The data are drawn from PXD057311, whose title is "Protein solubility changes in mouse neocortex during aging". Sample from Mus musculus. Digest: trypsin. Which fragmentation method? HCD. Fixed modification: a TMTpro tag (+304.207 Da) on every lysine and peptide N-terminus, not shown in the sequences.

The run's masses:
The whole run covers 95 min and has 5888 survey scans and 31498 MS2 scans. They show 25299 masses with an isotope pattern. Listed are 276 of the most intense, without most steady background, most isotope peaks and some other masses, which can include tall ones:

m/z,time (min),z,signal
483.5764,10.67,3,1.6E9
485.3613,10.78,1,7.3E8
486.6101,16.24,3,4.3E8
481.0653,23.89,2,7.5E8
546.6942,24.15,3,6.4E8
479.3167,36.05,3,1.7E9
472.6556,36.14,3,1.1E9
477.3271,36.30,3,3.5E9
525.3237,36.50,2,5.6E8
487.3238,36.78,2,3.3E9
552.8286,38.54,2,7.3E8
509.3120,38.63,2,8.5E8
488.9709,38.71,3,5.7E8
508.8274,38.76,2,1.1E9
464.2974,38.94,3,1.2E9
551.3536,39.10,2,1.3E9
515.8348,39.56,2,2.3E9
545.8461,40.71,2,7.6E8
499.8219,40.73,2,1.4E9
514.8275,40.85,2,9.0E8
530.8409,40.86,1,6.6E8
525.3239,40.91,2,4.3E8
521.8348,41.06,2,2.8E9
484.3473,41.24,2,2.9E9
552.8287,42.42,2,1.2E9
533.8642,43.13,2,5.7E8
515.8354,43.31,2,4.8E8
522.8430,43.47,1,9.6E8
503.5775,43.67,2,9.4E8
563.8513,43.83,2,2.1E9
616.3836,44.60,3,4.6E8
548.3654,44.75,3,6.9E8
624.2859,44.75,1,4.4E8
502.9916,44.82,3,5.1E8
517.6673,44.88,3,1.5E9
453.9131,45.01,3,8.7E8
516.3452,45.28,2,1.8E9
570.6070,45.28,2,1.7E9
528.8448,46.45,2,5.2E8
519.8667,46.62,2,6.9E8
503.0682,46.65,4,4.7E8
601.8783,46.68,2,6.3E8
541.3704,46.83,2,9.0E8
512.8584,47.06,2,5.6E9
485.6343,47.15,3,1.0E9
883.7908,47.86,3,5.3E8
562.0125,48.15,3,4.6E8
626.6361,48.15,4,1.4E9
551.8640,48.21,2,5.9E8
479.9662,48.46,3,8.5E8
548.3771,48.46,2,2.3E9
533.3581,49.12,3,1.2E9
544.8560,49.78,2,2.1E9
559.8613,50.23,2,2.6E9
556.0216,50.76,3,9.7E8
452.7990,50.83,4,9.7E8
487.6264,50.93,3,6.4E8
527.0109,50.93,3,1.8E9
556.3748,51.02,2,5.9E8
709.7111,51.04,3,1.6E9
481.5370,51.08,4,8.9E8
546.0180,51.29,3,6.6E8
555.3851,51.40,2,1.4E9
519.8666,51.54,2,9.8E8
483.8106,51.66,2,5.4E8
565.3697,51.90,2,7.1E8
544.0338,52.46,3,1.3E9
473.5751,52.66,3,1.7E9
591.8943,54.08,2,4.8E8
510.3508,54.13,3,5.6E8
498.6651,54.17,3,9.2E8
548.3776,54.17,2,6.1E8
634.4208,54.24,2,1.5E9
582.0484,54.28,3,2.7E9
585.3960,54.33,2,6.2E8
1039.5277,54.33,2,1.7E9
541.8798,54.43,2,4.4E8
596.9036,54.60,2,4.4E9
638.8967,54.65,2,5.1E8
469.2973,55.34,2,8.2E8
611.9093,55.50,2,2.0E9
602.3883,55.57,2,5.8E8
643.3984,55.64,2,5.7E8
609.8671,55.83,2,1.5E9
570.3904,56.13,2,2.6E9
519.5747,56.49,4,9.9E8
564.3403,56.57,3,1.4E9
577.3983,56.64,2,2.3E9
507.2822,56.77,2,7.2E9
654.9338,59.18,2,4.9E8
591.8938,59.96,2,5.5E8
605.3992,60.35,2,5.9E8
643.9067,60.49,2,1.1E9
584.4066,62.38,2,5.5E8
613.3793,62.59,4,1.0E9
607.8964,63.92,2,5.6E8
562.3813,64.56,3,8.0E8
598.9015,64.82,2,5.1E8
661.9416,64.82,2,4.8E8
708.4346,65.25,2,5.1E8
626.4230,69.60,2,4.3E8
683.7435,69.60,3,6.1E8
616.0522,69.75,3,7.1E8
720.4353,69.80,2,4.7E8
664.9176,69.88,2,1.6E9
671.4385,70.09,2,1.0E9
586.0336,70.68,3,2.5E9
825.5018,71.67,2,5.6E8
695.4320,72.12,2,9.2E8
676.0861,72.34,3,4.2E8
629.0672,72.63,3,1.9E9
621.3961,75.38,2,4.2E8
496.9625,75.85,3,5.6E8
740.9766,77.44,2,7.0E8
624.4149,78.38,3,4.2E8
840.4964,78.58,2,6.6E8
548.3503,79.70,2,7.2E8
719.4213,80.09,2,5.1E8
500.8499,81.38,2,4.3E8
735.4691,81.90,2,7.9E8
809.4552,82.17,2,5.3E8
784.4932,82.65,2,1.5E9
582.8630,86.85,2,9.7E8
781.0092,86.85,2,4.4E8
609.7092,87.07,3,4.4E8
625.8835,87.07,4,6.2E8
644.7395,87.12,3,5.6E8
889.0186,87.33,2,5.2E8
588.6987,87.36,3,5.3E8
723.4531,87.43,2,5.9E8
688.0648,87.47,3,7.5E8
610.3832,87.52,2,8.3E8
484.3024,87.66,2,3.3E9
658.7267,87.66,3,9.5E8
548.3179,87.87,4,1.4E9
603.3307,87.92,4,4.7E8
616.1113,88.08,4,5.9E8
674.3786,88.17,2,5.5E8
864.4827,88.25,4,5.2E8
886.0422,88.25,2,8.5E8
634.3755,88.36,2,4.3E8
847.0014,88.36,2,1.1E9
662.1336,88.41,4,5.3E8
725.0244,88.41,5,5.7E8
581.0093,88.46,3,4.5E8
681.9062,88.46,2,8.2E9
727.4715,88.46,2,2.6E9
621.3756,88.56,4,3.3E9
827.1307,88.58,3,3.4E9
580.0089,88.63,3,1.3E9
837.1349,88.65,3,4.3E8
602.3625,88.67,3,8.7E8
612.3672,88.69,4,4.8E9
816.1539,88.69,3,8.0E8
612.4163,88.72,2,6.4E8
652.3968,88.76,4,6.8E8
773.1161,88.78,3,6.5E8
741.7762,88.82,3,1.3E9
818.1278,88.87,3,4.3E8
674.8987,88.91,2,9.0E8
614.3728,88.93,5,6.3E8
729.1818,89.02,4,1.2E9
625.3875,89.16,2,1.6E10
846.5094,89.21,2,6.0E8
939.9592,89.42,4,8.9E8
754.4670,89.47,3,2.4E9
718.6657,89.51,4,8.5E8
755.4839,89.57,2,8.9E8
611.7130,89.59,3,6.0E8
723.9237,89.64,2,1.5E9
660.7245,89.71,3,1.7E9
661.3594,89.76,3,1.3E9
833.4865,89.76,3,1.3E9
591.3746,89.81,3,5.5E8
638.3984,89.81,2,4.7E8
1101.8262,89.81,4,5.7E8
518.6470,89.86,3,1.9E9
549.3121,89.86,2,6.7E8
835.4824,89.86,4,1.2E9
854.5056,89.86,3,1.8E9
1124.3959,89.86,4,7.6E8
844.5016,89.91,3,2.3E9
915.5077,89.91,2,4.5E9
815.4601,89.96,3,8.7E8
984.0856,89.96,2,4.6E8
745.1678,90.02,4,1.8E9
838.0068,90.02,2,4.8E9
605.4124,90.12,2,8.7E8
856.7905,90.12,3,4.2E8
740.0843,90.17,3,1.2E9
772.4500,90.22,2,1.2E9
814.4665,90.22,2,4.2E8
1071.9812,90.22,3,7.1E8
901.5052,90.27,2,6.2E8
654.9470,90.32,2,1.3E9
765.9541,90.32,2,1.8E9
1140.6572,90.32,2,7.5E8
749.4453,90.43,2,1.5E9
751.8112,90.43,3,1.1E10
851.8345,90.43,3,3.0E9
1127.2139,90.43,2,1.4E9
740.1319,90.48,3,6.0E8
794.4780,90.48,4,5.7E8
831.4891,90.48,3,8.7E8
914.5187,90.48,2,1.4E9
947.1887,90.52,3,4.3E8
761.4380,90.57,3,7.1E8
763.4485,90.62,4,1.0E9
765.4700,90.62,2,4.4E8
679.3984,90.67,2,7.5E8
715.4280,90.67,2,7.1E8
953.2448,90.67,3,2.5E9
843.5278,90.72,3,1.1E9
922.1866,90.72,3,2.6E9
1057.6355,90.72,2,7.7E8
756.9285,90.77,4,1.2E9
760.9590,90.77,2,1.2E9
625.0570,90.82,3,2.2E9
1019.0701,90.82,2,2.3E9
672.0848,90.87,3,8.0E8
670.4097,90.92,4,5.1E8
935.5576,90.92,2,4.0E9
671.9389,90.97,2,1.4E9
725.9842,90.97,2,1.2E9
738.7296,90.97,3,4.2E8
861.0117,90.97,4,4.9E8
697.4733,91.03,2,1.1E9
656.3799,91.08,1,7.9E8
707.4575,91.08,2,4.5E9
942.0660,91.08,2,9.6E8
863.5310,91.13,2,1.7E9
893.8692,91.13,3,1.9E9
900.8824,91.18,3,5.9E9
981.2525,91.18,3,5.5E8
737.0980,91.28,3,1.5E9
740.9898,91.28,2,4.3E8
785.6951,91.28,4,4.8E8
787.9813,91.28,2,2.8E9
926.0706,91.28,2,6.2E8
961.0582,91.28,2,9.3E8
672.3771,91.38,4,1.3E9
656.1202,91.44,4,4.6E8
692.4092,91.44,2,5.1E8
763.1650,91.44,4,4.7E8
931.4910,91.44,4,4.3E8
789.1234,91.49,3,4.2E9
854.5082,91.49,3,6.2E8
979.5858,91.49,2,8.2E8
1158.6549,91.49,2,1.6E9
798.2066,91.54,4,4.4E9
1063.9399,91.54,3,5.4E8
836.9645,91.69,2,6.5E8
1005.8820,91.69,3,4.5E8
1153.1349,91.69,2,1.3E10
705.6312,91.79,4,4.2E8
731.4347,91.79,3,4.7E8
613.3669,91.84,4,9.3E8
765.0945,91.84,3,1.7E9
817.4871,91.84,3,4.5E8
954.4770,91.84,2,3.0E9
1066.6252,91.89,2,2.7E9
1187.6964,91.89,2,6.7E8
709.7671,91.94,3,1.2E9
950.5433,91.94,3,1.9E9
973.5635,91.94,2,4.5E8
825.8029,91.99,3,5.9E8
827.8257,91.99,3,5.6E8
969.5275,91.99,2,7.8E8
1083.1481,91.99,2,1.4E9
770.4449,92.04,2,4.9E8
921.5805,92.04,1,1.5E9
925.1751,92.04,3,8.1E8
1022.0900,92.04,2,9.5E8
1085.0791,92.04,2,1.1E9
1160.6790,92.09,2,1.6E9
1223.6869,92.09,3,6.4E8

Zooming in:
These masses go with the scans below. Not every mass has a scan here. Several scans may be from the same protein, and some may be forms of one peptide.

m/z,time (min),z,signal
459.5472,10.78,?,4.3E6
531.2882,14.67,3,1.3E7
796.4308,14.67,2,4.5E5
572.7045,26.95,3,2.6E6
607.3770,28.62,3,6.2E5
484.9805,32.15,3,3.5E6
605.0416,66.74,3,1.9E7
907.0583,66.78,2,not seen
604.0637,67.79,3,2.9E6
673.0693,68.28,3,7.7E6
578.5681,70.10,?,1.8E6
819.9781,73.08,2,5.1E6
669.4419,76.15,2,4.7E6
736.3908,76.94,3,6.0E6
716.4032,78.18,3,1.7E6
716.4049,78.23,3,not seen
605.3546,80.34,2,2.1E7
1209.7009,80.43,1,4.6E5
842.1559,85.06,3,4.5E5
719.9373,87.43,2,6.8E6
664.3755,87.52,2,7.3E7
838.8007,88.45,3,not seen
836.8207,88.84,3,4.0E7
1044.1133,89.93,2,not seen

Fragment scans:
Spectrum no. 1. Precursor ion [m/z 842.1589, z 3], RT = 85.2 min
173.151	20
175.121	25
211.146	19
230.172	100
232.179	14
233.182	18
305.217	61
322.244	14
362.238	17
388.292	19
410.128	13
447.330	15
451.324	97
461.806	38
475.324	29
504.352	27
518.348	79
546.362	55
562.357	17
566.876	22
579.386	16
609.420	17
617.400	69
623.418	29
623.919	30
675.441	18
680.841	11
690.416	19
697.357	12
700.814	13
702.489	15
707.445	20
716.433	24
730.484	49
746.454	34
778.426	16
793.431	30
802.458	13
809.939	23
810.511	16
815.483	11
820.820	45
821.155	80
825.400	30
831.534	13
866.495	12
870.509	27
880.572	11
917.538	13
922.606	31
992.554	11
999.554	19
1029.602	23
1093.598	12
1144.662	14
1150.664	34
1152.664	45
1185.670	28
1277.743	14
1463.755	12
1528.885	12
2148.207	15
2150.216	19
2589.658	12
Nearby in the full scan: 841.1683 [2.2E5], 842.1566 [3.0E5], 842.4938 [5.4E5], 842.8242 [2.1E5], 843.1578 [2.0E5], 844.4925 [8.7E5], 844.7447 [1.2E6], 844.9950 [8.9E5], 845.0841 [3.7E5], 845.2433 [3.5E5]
Marked peaks: 305.217: tag ion, 362.238: b1, 447.330: a2, 451.324: y1, 475.324: b2, 546.362: b3, 562.357: y2-NH3, 579.386: y2, 617.400: b4, 690.416: y3-NH3, 702.489: a5, 707.445: y3, 716.433: y6++, 730.484: b5, 820.820: p-CH4SO+++, 821.155: p-CH4SO+++ isotope, 831.534: b6, 870.509: y4, 999.554: y5, 1029.602: b8-CH4SO, 1093.598: b8, 1528.885: y7-H2O
Leading candidate: GLAAITM[Oxidation]DKEYQQK
ID confidence: 0.90

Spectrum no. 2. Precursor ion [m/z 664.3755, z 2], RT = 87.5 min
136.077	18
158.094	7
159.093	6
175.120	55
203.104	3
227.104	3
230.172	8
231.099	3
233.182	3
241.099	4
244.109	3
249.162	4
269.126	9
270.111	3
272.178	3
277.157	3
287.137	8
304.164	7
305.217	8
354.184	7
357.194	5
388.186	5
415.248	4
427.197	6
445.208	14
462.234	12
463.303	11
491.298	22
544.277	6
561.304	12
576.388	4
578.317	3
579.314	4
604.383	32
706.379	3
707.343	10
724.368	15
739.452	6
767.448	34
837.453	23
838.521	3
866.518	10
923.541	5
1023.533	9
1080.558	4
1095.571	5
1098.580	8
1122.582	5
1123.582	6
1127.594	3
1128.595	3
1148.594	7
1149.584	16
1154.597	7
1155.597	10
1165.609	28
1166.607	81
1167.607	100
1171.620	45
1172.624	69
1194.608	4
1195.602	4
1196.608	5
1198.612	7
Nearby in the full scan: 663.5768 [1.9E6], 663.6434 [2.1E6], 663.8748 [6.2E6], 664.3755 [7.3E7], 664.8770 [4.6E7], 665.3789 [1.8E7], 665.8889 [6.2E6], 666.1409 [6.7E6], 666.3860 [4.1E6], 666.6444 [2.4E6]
Marked peaks: 136.077: Imm-Y, 158.094: y1-NH3, 159.093: Imm-W, 175.120: y1, 287.137: y2-NH3, 304.164: y2, 305.217: tag ion, 388.186: y3-NH3, 445.208: y4-NH3, 462.234: y4, 463.303: a1, 491.298: b1, 544.277: y5-NH3, 561.304: y5, 576.388: a2, 604.383: b2, 707.343: y6-NH3, 724.368: y6, 739.452: a3, 767.448: b3, 837.453: y7, 838.521: a4, 866.518: b4, 923.541: b5
Leading candidate: WLYVGTER
ID confidence: 0.99

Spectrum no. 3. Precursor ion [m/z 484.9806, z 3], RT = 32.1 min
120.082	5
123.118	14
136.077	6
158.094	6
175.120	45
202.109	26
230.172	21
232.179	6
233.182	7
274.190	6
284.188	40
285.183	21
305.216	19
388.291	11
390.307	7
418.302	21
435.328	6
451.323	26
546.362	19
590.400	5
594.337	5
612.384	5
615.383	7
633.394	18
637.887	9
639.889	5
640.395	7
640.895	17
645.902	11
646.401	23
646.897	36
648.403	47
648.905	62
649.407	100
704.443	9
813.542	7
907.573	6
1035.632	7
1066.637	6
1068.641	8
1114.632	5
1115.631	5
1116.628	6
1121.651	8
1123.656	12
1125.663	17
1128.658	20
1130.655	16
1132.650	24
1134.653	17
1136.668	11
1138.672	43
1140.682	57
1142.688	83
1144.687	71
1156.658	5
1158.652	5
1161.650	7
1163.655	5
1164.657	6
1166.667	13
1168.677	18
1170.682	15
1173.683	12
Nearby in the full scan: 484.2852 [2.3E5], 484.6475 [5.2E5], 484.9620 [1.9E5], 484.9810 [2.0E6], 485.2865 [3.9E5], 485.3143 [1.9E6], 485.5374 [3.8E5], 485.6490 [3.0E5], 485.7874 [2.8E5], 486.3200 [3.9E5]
Marked peaks: 158.094: y1-NH3, 175.120: y1, 305.216: tag ion, 390.307: a1, 418.302: b1, 546.362: b2, 590.400: y2-NH3, 615.383: b3-H2O, 633.394: b3, 704.443: y3-NH3, 907.573: y5, 1035.632: y6
Leading candidate: LQSVNKR
ID confidence: 0.55
Next best: something unlisted - 0.45

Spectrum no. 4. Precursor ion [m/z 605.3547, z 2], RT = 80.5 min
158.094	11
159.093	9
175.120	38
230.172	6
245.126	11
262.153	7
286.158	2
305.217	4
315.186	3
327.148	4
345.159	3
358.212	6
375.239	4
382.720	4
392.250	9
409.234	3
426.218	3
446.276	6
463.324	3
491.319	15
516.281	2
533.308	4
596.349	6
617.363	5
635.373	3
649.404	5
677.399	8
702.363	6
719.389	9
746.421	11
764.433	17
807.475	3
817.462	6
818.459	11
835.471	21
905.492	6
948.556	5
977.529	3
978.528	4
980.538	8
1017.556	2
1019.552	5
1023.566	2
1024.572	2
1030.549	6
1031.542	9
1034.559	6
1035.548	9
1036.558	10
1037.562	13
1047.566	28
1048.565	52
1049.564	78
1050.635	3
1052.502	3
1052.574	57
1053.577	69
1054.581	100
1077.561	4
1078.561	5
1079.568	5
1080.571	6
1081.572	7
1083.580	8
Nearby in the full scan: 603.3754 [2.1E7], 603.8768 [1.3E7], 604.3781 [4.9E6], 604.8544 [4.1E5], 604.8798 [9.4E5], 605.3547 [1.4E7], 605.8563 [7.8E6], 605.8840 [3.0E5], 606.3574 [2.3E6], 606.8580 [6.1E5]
Marked peaks: 158.094: y1-NH3, 159.093: Imm-W, 175.120: y1, 245.126: y2-NH3, 262.153: y2, 305.217: tag ion, 327.148: internal WSA-H2O, 345.159: internal WSA, 358.212: y3-NH3, 375.239: y3, 392.250: b1, 446.276: y4, 463.324: a2, 491.319: b2, 516.281: y5-NH3, 533.308: y5, 596.349: p-H2O++, 649.404: a3, 677.399: b3, 702.363: y6-NH3, 719.389: y6, 746.421: b4-H2O, 764.433: b4, 807.475: a5, 817.462: b5-H2O, 818.459: y7, 835.471: b5, 948.556: b6
Leading candidate: SVWSALSR
ID confidence: 0.99

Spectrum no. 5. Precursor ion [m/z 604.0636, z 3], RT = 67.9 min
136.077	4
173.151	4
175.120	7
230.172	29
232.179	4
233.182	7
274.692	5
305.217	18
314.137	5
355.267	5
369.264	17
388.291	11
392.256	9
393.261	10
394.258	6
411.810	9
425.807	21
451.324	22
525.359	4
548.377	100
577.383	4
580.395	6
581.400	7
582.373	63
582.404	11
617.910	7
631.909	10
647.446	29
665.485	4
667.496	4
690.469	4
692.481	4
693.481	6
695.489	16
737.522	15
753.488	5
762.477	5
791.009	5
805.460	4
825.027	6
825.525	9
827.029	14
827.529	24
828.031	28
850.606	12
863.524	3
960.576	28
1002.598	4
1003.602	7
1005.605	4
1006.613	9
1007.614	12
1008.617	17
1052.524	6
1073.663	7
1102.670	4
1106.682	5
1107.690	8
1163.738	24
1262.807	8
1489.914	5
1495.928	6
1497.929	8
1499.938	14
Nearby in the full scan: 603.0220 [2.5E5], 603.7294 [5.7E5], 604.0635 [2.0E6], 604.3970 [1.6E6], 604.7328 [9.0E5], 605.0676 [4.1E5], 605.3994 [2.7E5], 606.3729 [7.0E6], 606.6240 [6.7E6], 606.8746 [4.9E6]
Marked peaks: 274.692: y2++, 305.217: tag ion, 314.137: internal PTD, 369.264: b1++, 425.807: b2++, 451.324: y1, 548.377: y2, 582.373: b5++, 631.909: b6++, 647.446: y3, 737.522: b1, 762.477: y4, 850.606: b2, 863.524: y5, 960.576: y6, 1073.663: y7, 1163.738: b5, 1262.807: b6
Leading candidate: KLPTDVPK
ID confidence: 0.99

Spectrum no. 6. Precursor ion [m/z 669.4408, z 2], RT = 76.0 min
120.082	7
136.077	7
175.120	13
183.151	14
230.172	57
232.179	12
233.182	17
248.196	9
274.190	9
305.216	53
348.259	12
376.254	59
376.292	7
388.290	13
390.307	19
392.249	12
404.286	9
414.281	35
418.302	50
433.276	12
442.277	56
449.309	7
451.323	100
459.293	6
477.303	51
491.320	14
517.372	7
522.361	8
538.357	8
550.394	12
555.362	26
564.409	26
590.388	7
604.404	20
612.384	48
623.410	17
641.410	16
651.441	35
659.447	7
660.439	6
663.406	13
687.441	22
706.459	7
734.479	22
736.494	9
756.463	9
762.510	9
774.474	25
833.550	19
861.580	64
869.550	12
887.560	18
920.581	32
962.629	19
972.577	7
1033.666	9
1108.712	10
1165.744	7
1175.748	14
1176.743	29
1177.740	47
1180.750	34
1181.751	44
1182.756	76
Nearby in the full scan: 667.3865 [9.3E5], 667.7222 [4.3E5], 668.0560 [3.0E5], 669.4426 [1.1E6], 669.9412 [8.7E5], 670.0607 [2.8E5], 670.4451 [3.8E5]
Marked peaks: 305.216: tag ion, 348.259: a1, 376.254: b1, 449.309: a2, 451.323: y1, 459.293: b2-H2O, 477.303: b2, 564.409: y2, 651.441: y3, 659.447: a4, 660.439: p-H2O++, 687.441: b4, 756.463: b5-H2O, 774.474: b5, 861.580: y5, 869.550: b6-H2O, 887.560: b6, 962.629: y6
Leading candidate: ATPLSIK
ID confidence: 0.95

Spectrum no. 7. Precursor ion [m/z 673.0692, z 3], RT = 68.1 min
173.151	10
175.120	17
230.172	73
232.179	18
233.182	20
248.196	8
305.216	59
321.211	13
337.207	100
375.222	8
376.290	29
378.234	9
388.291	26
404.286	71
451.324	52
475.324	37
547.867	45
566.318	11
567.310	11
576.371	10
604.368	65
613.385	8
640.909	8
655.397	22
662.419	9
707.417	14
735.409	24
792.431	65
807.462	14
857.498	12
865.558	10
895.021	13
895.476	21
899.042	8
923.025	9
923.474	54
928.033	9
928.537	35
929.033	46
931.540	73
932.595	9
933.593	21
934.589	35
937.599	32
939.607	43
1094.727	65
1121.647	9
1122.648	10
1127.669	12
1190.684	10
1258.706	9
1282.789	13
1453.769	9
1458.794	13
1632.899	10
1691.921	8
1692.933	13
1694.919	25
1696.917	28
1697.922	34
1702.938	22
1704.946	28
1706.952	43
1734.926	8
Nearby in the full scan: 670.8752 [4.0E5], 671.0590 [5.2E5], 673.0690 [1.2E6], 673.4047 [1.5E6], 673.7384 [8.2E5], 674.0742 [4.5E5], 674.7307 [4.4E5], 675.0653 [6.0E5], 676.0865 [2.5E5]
Marked peaks: 305.216: tag ion, 376.290: a1, 404.286: b1, 451.324: y1, 475.324: b2, 547.867: y4++, 576.371: a3, 604.368: b3, 613.385: y5++, 707.417: y7++, 735.409: b4, 792.431: b5, 807.462: y9++, 895.476: a6, 923.474: b6, 1094.727: y4, 1282.789: y6
Leading candidate: VAEMGMPNKK
ID confidence: 0.99

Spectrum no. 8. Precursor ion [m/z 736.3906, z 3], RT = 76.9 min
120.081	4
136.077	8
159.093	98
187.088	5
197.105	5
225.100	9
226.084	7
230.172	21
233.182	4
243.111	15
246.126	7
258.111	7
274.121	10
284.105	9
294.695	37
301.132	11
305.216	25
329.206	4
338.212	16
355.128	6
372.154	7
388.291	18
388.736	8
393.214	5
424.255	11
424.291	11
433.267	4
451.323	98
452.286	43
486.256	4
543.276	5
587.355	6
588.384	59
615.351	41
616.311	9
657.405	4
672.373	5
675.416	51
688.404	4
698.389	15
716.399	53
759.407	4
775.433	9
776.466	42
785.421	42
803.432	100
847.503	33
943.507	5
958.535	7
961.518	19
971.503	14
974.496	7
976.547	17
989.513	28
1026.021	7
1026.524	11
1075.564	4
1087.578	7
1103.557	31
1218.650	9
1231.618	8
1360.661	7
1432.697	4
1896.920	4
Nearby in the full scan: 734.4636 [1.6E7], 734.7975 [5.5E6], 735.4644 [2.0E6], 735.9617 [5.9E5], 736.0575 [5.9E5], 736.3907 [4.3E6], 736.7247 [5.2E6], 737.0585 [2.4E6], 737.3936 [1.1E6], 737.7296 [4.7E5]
Marked peaks: 120.081: Imm-F, 136.077: Imm-Y, 159.093: Imm-W, 197.105: internal SH-CO, 225.100: internal SH, 243.111: internal NQ, 246.126: internal SW-CO, 258.111: internal QE, 274.121: internal SW, 294.695: y2++, 301.132: internal WN, 305.216: tag ion, 329.206: y3-H2O++, 338.212: y3++, 372.154: internal NQE, 388.736: y4++, 424.255: y5++, 424.291: a1, 451.323: y1, 452.286: b1, 587.355: a2, 588.384: y2, 615.351: b2, 657.405: y3-H2O, 675.416: y3, 688.404: a3, 698.389: b3-H2O, 716.399: b3, 775.433: a4, 776.466: y4, 785.421: b4-H2O, 803.432: b4, 847.503: y5, 958.535: y6-H2O, 961.518: a5, 971.503: b5-H2O, 976.547: y6, 989.513: b5, 1075.564: a6, 1087.578: y7-NH3, 1103.557: b6, 1218.650: y8, 1231.618: b7, 1360.661: b8
Leading candidate: FYTSWNQEATSHK
ID confidence: 0.99

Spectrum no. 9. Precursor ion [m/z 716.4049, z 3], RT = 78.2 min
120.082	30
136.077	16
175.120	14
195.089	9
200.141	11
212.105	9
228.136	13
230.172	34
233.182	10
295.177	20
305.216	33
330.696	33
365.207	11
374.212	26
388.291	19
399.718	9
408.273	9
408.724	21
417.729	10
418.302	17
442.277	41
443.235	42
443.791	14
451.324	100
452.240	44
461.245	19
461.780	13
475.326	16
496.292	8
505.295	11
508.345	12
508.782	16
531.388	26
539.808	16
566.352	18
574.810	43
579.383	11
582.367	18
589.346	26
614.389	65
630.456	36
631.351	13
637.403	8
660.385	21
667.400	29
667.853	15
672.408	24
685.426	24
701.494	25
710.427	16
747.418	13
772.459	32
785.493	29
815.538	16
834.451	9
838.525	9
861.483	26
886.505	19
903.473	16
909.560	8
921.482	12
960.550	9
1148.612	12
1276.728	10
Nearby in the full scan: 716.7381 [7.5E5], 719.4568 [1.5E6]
Marked peaks: 120.082: Imm-F, 136.077: Imm-Y, 200.141: internal LN-CO, 228.136: internal LN, 295.177: b2++, 305.216: tag ion, 330.696: b3++, 365.207: b4-H2O++, 374.212: b4++, 408.724: b5-H2O++, 417.729: b5++, 442.277: b1, 451.324: y1, 452.240: b6-H2O++, 461.245: b6++, 508.782: b7-H2O++, 574.810: b8++, 589.346: b2, 614.389: y2, 631.351: b9++, 660.385: b3, 685.426: y3, 747.418: b4, 772.459: y4, 834.451: b5, 886.505: y5, 903.473: b6-H2O, 921.482: b6, 1148.612: b8
Leading candidate: HFASSSLNLNSAYK
ID confidence: 0.99

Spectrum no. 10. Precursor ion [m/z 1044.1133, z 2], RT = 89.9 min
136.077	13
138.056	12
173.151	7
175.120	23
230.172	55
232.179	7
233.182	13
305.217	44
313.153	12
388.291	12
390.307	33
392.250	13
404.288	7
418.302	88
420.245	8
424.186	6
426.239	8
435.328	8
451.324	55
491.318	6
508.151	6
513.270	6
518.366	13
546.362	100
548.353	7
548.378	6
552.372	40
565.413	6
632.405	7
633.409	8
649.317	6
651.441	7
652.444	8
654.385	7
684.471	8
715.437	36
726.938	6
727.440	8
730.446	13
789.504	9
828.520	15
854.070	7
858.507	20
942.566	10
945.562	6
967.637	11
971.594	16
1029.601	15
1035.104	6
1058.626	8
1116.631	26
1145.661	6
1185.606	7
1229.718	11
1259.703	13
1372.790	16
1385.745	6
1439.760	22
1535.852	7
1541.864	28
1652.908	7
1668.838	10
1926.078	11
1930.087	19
Marked peaks: 136.077: Imm-Y, 305.217: tag ion, 313.153: internal QPS, 390.307: a1, 418.302: b1, 426.239: internal PSQL, 451.324: y1, 513.270: internal PSQLS, 518.366: a2, 546.362: b2, 552.372: y2, 715.437: y3, 730.446: b4, 828.520: y4, 858.507: b5, 942.566: y5, 971.594: b6, 1029.601: y6, 1035.104: p-H2O++, 1058.626: b7, 1116.631: y7, 1145.661: b8, 1229.718: y8, 1259.703: b9, 1372.790: b10, 1535.852: b11, 1541.864: y11, 1652.908: y12-NH3
Leading candidate: LQPSQLSSNLYTK
ID confidence: 0.99

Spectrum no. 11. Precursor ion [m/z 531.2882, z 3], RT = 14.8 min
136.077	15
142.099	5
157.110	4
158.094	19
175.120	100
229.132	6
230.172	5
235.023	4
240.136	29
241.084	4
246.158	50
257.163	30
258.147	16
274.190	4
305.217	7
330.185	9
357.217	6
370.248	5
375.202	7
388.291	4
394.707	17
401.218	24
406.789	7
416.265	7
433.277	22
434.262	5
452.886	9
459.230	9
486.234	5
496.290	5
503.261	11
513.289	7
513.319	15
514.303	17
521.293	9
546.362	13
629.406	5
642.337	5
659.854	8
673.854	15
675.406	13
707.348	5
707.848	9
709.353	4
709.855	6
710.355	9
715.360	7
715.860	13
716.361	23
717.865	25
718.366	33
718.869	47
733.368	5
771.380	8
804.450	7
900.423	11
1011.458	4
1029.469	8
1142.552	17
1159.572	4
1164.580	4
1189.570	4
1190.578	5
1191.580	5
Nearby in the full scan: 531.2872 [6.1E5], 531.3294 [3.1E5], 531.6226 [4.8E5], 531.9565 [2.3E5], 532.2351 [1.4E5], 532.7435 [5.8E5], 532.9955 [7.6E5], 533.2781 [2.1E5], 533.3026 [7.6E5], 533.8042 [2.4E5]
Marked peaks: 157.110: y1-H2O, 158.094: y1-NH3, 175.120: y1, 229.132: y2-NH3, 246.158: y2, 305.217: tag ion, 330.185: y5++, 375.202: y3, 394.707: y6++, 433.277: b1, 459.230: y7++, 486.234: y4-NH3, 503.261: y4, 546.362: b2, 642.337: y5-NH3, 673.854: b8++, 675.406: b3, 771.380: y6-NH3, 804.450: b4, 900.423: y7-NH3, 1029.469: y8-NH3, 1142.552: y9-NH3, 1159.572: y9
Leading candidate: QLEEERQEAR
ID confidence: 0.99

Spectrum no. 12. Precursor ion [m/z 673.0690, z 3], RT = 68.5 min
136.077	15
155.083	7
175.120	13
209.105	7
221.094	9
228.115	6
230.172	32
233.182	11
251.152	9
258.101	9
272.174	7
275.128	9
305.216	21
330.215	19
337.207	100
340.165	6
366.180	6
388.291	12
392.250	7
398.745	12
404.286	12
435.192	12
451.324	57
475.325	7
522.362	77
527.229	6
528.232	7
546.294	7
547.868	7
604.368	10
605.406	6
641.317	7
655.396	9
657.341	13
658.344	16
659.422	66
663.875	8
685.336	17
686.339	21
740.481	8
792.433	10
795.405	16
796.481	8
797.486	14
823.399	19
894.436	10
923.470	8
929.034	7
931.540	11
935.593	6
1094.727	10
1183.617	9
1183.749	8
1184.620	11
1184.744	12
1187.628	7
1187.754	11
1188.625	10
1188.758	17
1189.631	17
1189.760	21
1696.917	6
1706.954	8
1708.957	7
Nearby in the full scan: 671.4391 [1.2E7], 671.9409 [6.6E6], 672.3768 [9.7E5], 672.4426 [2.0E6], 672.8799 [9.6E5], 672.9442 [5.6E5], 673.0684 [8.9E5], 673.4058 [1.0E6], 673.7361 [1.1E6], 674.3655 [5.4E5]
The same precursor as scan 7 and at about the same time. The peaks in common include scan 7's b1, b2, b3, b5, b6, y1, y4 and y4++.
Marked peaks: 305.216: tag ion, 404.286: b1, 451.324: y1, 475.325: b2, 547.868: y4++, 604.368: b3, 792.433: b5, 923.470: b6, 1094.727: y4
Leading candidate: VAEMGMPNKK
ID confidence: 0.90

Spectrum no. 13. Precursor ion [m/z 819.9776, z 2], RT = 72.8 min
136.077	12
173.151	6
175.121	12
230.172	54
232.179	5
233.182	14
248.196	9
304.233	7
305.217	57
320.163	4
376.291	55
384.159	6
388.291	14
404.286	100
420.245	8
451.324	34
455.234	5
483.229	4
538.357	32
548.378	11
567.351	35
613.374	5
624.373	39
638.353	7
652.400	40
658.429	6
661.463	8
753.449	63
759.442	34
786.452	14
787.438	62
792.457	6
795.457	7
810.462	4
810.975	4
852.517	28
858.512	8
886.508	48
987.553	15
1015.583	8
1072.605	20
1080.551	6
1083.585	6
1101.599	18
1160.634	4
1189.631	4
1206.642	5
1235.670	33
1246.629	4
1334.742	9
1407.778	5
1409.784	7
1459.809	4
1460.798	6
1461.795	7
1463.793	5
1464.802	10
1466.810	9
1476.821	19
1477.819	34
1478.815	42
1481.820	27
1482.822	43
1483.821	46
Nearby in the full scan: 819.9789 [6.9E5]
Marked peaks: 136.077: Imm-Y, 305.217: tag ion, 320.163: internal GYV, 376.291: a1, 384.159: internal YGY, 404.286: b1, 451.324: y1, 483.229: internal YGYV, 538.357: y2, 567.351: b2, 624.373: b3, 652.400: y3, 753.449: y4, 759.442: a4, 787.438: b4, 810.975: p-H2O++, 852.517: y5, 858.512: a5, 886.508: b5, 987.553: b6, 1015.583: y6, 1072.605: y7, 1083.585: b7-H2O, 1101.599: b7, 1235.670: y8
Leading candidate: VYGYVTNSK
ID confidence: 0.99

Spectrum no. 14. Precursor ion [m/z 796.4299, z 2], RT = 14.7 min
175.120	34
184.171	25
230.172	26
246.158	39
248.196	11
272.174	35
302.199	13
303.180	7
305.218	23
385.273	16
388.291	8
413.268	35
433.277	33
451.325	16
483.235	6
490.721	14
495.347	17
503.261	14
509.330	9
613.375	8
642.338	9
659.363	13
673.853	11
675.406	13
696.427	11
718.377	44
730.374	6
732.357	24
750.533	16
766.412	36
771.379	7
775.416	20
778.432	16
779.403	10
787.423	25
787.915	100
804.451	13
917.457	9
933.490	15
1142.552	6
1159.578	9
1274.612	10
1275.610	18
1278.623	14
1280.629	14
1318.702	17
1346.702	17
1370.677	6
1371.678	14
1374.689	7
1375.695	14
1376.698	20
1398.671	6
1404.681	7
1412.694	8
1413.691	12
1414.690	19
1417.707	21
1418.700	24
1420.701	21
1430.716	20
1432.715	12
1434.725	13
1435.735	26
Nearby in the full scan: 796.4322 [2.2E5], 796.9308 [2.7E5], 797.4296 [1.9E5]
Same neutral mass as scan 11, at another charge and at about the same time. The peaks in common include scan 11's b1, b3, b4, b8++, y1, y2, y4 and y9.
Marked peaks: 175.120: y1, 246.158: y2, 305.218: tag ion, 433.277: b1, 503.261: y4, 642.338: y5-NH3, 659.363: y5, 673.853: b8++, 675.406: b3, 771.379: y6-NH3, 787.423: p-H2O++, 787.915: p-NH3++, 804.451: b4, 917.457: y7, 933.490: b5, 1142.552: y9-NH3, 1159.578: y9, 1318.702: a8, 1346.702: b8
Leading candidate: QLEEERQEAR
ID confidence: 0.99

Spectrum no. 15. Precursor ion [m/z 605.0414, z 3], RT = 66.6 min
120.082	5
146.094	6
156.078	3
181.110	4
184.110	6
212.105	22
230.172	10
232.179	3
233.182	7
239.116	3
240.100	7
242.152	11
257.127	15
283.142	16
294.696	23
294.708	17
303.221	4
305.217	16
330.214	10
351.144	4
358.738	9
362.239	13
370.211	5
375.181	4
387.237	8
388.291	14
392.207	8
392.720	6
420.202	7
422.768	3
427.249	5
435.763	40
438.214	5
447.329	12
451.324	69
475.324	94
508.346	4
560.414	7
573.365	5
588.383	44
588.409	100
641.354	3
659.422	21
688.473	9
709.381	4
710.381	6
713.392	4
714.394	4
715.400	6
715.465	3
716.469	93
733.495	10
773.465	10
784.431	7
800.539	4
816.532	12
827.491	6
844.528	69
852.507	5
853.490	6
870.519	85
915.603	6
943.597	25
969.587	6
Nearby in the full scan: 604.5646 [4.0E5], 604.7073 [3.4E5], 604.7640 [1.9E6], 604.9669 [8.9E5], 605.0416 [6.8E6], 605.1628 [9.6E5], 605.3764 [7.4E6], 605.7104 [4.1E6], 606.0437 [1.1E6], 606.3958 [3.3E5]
Marked peaks: 184.110: internal PN-CO, 212.105: internal PN, 242.152: internal LQ, 257.127: internal QQ, 283.142: internal PNA, 294.696: y2++, 305.217: tag ion, 330.214: y3++, 362.239: b1, 370.211: internal LQQ, 387.237: y4++, 420.202: internal PNAH, 427.249: y5-NH3++, 435.763: y5++, 447.329: a2, 451.324: y1, 475.324: b2, 560.414: a3, 588.383: y2, 588.409: b3, 659.422: y3, 688.473: a4, 716.469: b4, 773.465: y4, 816.532: a5, 844.528: b5, 853.490: y5-NH3, 870.519: y5, 915.603: a6, 943.597: b6, 969.587: y6
Leading candidate: GLLQQVPNAHK
ID confidence: 0.99

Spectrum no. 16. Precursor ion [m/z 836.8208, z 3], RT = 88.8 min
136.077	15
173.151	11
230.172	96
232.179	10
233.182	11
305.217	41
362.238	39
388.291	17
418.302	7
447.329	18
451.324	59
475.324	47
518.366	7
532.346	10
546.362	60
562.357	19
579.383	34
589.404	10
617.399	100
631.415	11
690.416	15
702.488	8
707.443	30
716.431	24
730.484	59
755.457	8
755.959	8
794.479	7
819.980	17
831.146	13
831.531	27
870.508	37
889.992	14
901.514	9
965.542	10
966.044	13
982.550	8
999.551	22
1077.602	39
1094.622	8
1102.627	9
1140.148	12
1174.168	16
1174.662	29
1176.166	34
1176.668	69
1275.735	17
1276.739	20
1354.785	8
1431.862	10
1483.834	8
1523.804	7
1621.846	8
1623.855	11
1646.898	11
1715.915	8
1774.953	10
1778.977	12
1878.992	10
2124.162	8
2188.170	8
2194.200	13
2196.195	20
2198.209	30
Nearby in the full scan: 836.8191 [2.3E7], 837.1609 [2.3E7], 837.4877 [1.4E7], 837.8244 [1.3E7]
Against scan 1, this peptide measures about 16.01 Da lighter. The peaks in common include that scan's b5, b6, y1, y2, y3, y4, y5 and y6++. Shifted by that mass: that scan's b8 to 1077.602.
Marked peaks: 136.077: Imm-Y, 305.217: tag ion, 362.238: b1, 447.329: a2, 451.324: y1, 475.324: b2, 518.366: a3, 546.362: b3, 562.357: y2-NH3, 579.383: y2, 589.404: a4, 617.399: b4, 690.416: y3-NH3, 702.488: a5, 707.443: y3, 716.431: y6++, 730.484: b5, 755.457: b9++, 755.959: b9++ isotope, 819.980: b10++, 831.146: p-NH3+++, 831.531: b6, 870.508: y4, 889.992: y9++, 901.514: b11++, 965.542: b12++, 966.044: b12++ isotope, 999.551: y5, 1077.602: b8, 1431.862: y6, 1778.977: y9
Leading candidate: GLAAITMDKEYQQK
ID confidence: 0.99
Probable co-eluting peptide: INVYYNEATGNKYVPR (3+), giving 532.346: b2, 631.415: b3, 794.479: b4, 1715.915: y12, 1878.992: y13

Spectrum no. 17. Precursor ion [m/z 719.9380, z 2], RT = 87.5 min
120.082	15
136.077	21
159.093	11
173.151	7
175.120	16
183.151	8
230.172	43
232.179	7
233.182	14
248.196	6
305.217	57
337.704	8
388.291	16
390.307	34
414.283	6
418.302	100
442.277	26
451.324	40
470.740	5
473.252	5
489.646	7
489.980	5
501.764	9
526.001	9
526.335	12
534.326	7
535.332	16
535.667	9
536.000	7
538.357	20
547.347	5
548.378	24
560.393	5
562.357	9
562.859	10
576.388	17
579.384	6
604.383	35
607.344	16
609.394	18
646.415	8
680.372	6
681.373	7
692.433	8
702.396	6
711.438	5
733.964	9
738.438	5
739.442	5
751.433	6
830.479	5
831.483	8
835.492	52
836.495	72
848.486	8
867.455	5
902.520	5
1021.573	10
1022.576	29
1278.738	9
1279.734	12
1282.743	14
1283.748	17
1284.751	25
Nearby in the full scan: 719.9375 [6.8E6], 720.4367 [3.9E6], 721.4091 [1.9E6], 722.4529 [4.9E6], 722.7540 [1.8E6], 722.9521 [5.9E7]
Marked peaks: 159.093: Imm-W, 305.217: tag ion, 390.307: a1, 418.302: b1, 451.324: y1, 538.357: y2, 576.388: a2, 604.383: b2, 609.394: y3, 738.438: y4, 830.479: b4, 835.492: y5, 1021.573: y6
Leading candidate: LWPEASK
ID confidence: 0.99

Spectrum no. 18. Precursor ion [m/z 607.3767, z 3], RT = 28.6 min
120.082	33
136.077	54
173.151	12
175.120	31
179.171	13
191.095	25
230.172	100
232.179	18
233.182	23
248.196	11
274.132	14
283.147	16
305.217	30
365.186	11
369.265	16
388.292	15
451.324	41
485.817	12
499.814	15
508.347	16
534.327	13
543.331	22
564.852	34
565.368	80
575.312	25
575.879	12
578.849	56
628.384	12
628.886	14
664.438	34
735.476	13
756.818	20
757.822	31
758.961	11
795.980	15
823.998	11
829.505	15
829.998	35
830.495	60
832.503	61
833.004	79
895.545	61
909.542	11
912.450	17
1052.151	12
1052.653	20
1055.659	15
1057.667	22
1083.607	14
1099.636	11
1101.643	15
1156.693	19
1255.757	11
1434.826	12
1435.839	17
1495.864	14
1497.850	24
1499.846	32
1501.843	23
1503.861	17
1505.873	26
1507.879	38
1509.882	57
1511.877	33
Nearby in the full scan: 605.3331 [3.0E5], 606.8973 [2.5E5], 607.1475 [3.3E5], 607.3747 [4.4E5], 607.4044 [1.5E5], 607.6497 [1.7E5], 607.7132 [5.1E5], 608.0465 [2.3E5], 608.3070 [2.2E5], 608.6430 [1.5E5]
Marked peaks: 305.217: tag ion, 369.265: b1++, 451.324: y1, 499.814: b4++, 508.347: y2, 534.327: b5-H2O++, 543.331: b5++, 565.368: y3, 578.849: b6++, 628.384: b7++, 628.886: b7++ isotope, 664.438: y4, 735.476: y5, 909.542: y7, 1083.607: y9, 1156.693: b6, 1255.757: b7
Leading candidate: KSSSSAVGGK
ID confidence: 0.99

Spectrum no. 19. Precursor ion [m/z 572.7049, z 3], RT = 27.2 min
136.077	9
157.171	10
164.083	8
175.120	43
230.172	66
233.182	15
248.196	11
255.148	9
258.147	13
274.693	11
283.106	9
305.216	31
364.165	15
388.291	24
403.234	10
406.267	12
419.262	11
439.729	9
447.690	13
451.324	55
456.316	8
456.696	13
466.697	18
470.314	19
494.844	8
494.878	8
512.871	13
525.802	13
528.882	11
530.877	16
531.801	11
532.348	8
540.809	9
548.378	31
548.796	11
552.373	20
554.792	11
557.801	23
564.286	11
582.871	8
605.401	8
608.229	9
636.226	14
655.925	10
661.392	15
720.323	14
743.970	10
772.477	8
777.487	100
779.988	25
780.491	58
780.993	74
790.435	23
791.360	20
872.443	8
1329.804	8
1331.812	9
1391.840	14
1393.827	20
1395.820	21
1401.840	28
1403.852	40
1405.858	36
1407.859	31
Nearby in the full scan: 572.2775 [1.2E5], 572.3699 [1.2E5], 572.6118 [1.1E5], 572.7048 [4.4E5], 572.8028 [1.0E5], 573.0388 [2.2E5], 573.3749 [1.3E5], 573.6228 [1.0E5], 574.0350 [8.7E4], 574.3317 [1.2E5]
Marked peaks: 305.216: tag ion, 406.267: b1, 451.324: y1, 470.314: b3++, 552.373: y2, 582.871: b5++, 605.401: y5++, 655.925: y6++, 777.487: y4
Leading candidate: TTKPQTK
ID confidence: 0.95

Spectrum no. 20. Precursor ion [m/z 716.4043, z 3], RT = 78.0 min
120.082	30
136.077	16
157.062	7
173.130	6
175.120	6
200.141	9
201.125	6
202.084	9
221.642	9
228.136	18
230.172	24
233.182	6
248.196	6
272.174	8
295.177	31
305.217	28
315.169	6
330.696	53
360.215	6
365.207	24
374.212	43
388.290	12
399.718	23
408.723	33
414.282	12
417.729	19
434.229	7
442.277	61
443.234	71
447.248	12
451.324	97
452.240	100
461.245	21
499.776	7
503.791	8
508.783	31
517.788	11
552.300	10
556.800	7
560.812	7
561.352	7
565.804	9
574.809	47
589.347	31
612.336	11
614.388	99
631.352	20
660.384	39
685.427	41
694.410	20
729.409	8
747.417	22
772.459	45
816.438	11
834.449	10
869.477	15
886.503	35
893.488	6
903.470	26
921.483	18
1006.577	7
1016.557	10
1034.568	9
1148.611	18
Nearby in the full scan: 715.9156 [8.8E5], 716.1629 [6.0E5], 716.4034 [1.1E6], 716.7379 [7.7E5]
Same precursor as scan 9 and at about the same time. Recurring here: that scan's b8, b8++, b9++, y1, y2, y3, y4 and y5.
Marked peaks: 120.082: Imm-F, 136.077: Imm-Y, 173.130: internal SL-CO, 200.141: internal LN-CO, 201.125: internal SL, 202.084: internal NS, 221.642: b1++, 228.136: internal LN, 295.177: b2++, 305.217: tag ion, 315.169: internal SLN, 330.696: b3++, 365.207: b4-H2O++, 374.212: b4++, 408.723: b5-H2O++, 414.282: a1, 417.729: b5++, 442.277: b1, 451.324: y1, 452.240: b6-H2O++, 461.245: b6++, 508.783: b7-H2O++, 517.788: b7++, 561.352: a2, 565.804: b8-H2O++, 574.809: b8++, 589.347: b2, 614.388: y2, 631.352: b9++, 660.384: b3, 685.427: y3, 729.409: b4-H2O, 747.417: b4, 772.459: y4, 816.438: b5-H2O, 834.449: b5, 869.477: y5-NH3, 886.503: y5, 893.488: a6, 903.470: b6-H2O, 921.483: b6, 1006.577: a7, 1016.557: b7-H2O, 1034.568: b7, 1148.611: b8
Leading candidate: HFASSSLNLNSAYK
ID confidence: 0.99

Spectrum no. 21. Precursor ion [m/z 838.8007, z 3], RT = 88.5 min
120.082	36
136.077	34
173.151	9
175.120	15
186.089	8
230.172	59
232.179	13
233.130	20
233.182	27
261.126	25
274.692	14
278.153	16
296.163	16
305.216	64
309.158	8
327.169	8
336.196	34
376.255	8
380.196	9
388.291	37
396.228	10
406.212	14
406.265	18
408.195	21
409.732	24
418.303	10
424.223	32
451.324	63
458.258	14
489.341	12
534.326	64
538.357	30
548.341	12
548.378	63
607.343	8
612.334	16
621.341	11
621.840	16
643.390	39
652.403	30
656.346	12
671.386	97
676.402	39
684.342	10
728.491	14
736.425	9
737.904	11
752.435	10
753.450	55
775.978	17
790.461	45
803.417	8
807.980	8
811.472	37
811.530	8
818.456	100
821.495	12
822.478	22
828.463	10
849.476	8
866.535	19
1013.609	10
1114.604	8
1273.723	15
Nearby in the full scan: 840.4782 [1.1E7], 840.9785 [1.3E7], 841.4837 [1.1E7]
Marked peaks: 120.082: Imm-F, 136.077: Imm-Y, 233.130: internal PY-CO, 261.126: internal PY, 278.153: internal PPT-H2O, 296.163: internal PPT, 305.216: tag ion, 309.158: internal PTQ-H2O, 327.169: internal PTQ, 336.196: b3++, 406.265: b1, 408.195: internal PYF, 409.732: b4++, 424.223: internal PPTQ, 451.324: y1, 458.258: b5++, 534.326: b2, 538.357: y2, 612.334: b8-H2O++, 621.341: b8++, 621.840: b8++ isotope, 643.390: a3, 652.403: y3, 671.386: b3, 684.342: internal PPTQPY, 736.425: y4-NH3, 753.450: y4, 790.461: a4, 818.456: b4, 866.535: y5, 1013.609: y6, 1273.723: y8
Leading candidate: TQHFPPTQPYFITNSK
ID confidence: 0.99

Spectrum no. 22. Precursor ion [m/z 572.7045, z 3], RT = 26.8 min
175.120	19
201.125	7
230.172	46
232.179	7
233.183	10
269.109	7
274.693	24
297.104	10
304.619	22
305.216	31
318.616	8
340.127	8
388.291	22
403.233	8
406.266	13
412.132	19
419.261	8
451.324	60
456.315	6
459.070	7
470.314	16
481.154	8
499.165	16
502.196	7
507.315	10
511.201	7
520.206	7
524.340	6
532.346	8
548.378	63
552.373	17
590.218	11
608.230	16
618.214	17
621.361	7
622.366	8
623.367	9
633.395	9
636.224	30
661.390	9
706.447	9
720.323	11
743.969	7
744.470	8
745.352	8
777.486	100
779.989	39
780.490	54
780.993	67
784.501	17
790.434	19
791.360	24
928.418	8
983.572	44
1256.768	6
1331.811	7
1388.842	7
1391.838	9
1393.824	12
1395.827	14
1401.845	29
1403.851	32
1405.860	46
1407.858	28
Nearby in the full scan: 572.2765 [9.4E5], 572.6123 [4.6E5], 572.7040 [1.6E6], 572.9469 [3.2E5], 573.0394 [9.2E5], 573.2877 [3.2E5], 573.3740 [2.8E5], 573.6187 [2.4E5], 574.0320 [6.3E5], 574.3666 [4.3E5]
Same precursor as scan 19 and at about the same time. Recurring here: scan 19's b1, b3++, y1, y2 and y4.
Marked peaks: 305.216: tag ion, 406.266: b1, 451.324: y1, 470.314: b3++, 507.315: b2, 552.373: y2, 633.395: b6++, 777.486: y4
Leading candidate: TTKPQTK
ID confidence: 0.90

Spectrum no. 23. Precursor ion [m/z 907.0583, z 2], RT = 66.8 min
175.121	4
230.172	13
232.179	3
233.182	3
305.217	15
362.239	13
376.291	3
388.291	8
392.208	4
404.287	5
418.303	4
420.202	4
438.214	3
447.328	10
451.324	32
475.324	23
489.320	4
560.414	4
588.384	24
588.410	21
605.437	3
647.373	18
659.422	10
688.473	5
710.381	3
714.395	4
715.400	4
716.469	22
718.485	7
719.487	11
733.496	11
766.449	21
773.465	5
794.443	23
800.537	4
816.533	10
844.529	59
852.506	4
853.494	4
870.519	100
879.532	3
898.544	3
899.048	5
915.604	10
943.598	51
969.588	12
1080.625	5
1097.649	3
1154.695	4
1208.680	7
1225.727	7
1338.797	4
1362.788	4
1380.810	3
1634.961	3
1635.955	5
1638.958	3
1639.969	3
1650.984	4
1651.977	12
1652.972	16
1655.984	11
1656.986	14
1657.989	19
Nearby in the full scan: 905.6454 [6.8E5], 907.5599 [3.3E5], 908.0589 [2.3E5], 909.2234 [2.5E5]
Same neutral mass as scan 15, at another charge and at about the same time. Recurring here: scan 15's b5, b6, y1, y2, y3, y4, y5 and y6.
Marked peaks: 305.217: tag ion, 362.239: b1, 420.202: internal PNAH, 447.328: a2, 451.324: y1, 475.324: b2, 560.414: a3, 588.384: y2, 588.410: b3, 659.422: y3, 688.473: a4, 716.469: b4, 773.465: y4, 816.533: a5, 844.529: b5, 853.494: y5-NH3, 870.519: y5, 898.544: p-NH3++, 899.048: p-NH3++ isotope, 915.604: a6, 943.598: b6, 969.588: y6, 1080.625: y7-NH3, 1097.649: y7, 1154.695: b8, 1208.680: y8-NH3, 1225.727: b9, 1338.797: y9, 1362.788: b10
Leading candidate: GLLQQVPNAHK
ID confidence: 0.99

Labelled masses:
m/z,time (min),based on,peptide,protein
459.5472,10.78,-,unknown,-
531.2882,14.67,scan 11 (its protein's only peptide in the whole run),QLEEERQEAR,Trappc9 (rests on one peptide)
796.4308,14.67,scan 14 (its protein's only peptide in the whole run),QLEEERQEAR,Trappc9 (rests on one peptide)
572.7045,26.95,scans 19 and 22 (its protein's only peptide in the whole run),TTKPQTK,Pik3cd (rests on one peptide)
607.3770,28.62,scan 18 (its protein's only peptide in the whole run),KSSSSAVGGK,Mark3 (rests on one peptide)
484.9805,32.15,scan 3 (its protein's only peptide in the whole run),LQSVNKR (uncertain),"Osbpl11, if the peptide is right (rests on one peptide)"
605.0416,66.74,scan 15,GLLQQVPNAHK,Kif21a
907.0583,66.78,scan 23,GLLQQVPNAHK,Kif21a
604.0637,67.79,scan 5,KLPTDVPK,Sacs
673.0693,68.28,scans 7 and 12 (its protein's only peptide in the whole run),VAEMGMPNKK,Ccp110 (rests on one peptide)
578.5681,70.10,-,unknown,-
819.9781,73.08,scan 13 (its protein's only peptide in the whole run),VYGYVTNSK,Trappc2l (rests on one peptide)
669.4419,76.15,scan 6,ATPLSIK,Sacs
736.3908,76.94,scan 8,FYTSWNQEATSHK,Sacs
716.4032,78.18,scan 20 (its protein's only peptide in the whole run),HFASSSLNLNSAYK,Noct (rests on one peptide)
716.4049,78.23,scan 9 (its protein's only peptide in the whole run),HFASSSLNLNSAYK,Noct (rests on one peptide)
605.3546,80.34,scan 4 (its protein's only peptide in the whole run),SVWSALSR,Ndufaf2 (rests on one peptide)
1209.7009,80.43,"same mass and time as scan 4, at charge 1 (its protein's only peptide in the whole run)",SVWSALSR,Ndufaf2 (rests on one peptide)
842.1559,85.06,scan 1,GLAAITM[Oxidation]DKEYQQK,Vps13c
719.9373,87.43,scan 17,LWPEASK,Sacs
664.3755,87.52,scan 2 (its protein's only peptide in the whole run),WLYVGTER,Stxbp5 (or a close relative) (rests on one peptide)
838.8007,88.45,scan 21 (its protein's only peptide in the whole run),TQHFPPTQPYFITNSK,Shisa9 (rests on one peptide)
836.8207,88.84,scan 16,GLAAITMDKEYQQK,Vps13c
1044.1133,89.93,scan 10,LQPSQLSSNLYTK,Sacs

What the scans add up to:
- Scans 5, 6, 8, 10 and 17: 5 peptides of Sacsin (Sacs, Q9JLC8). These scans cover residues 277-289, 533-539, 1750-1757, 3713-3719 and 4400-4412 of its 4582 residues.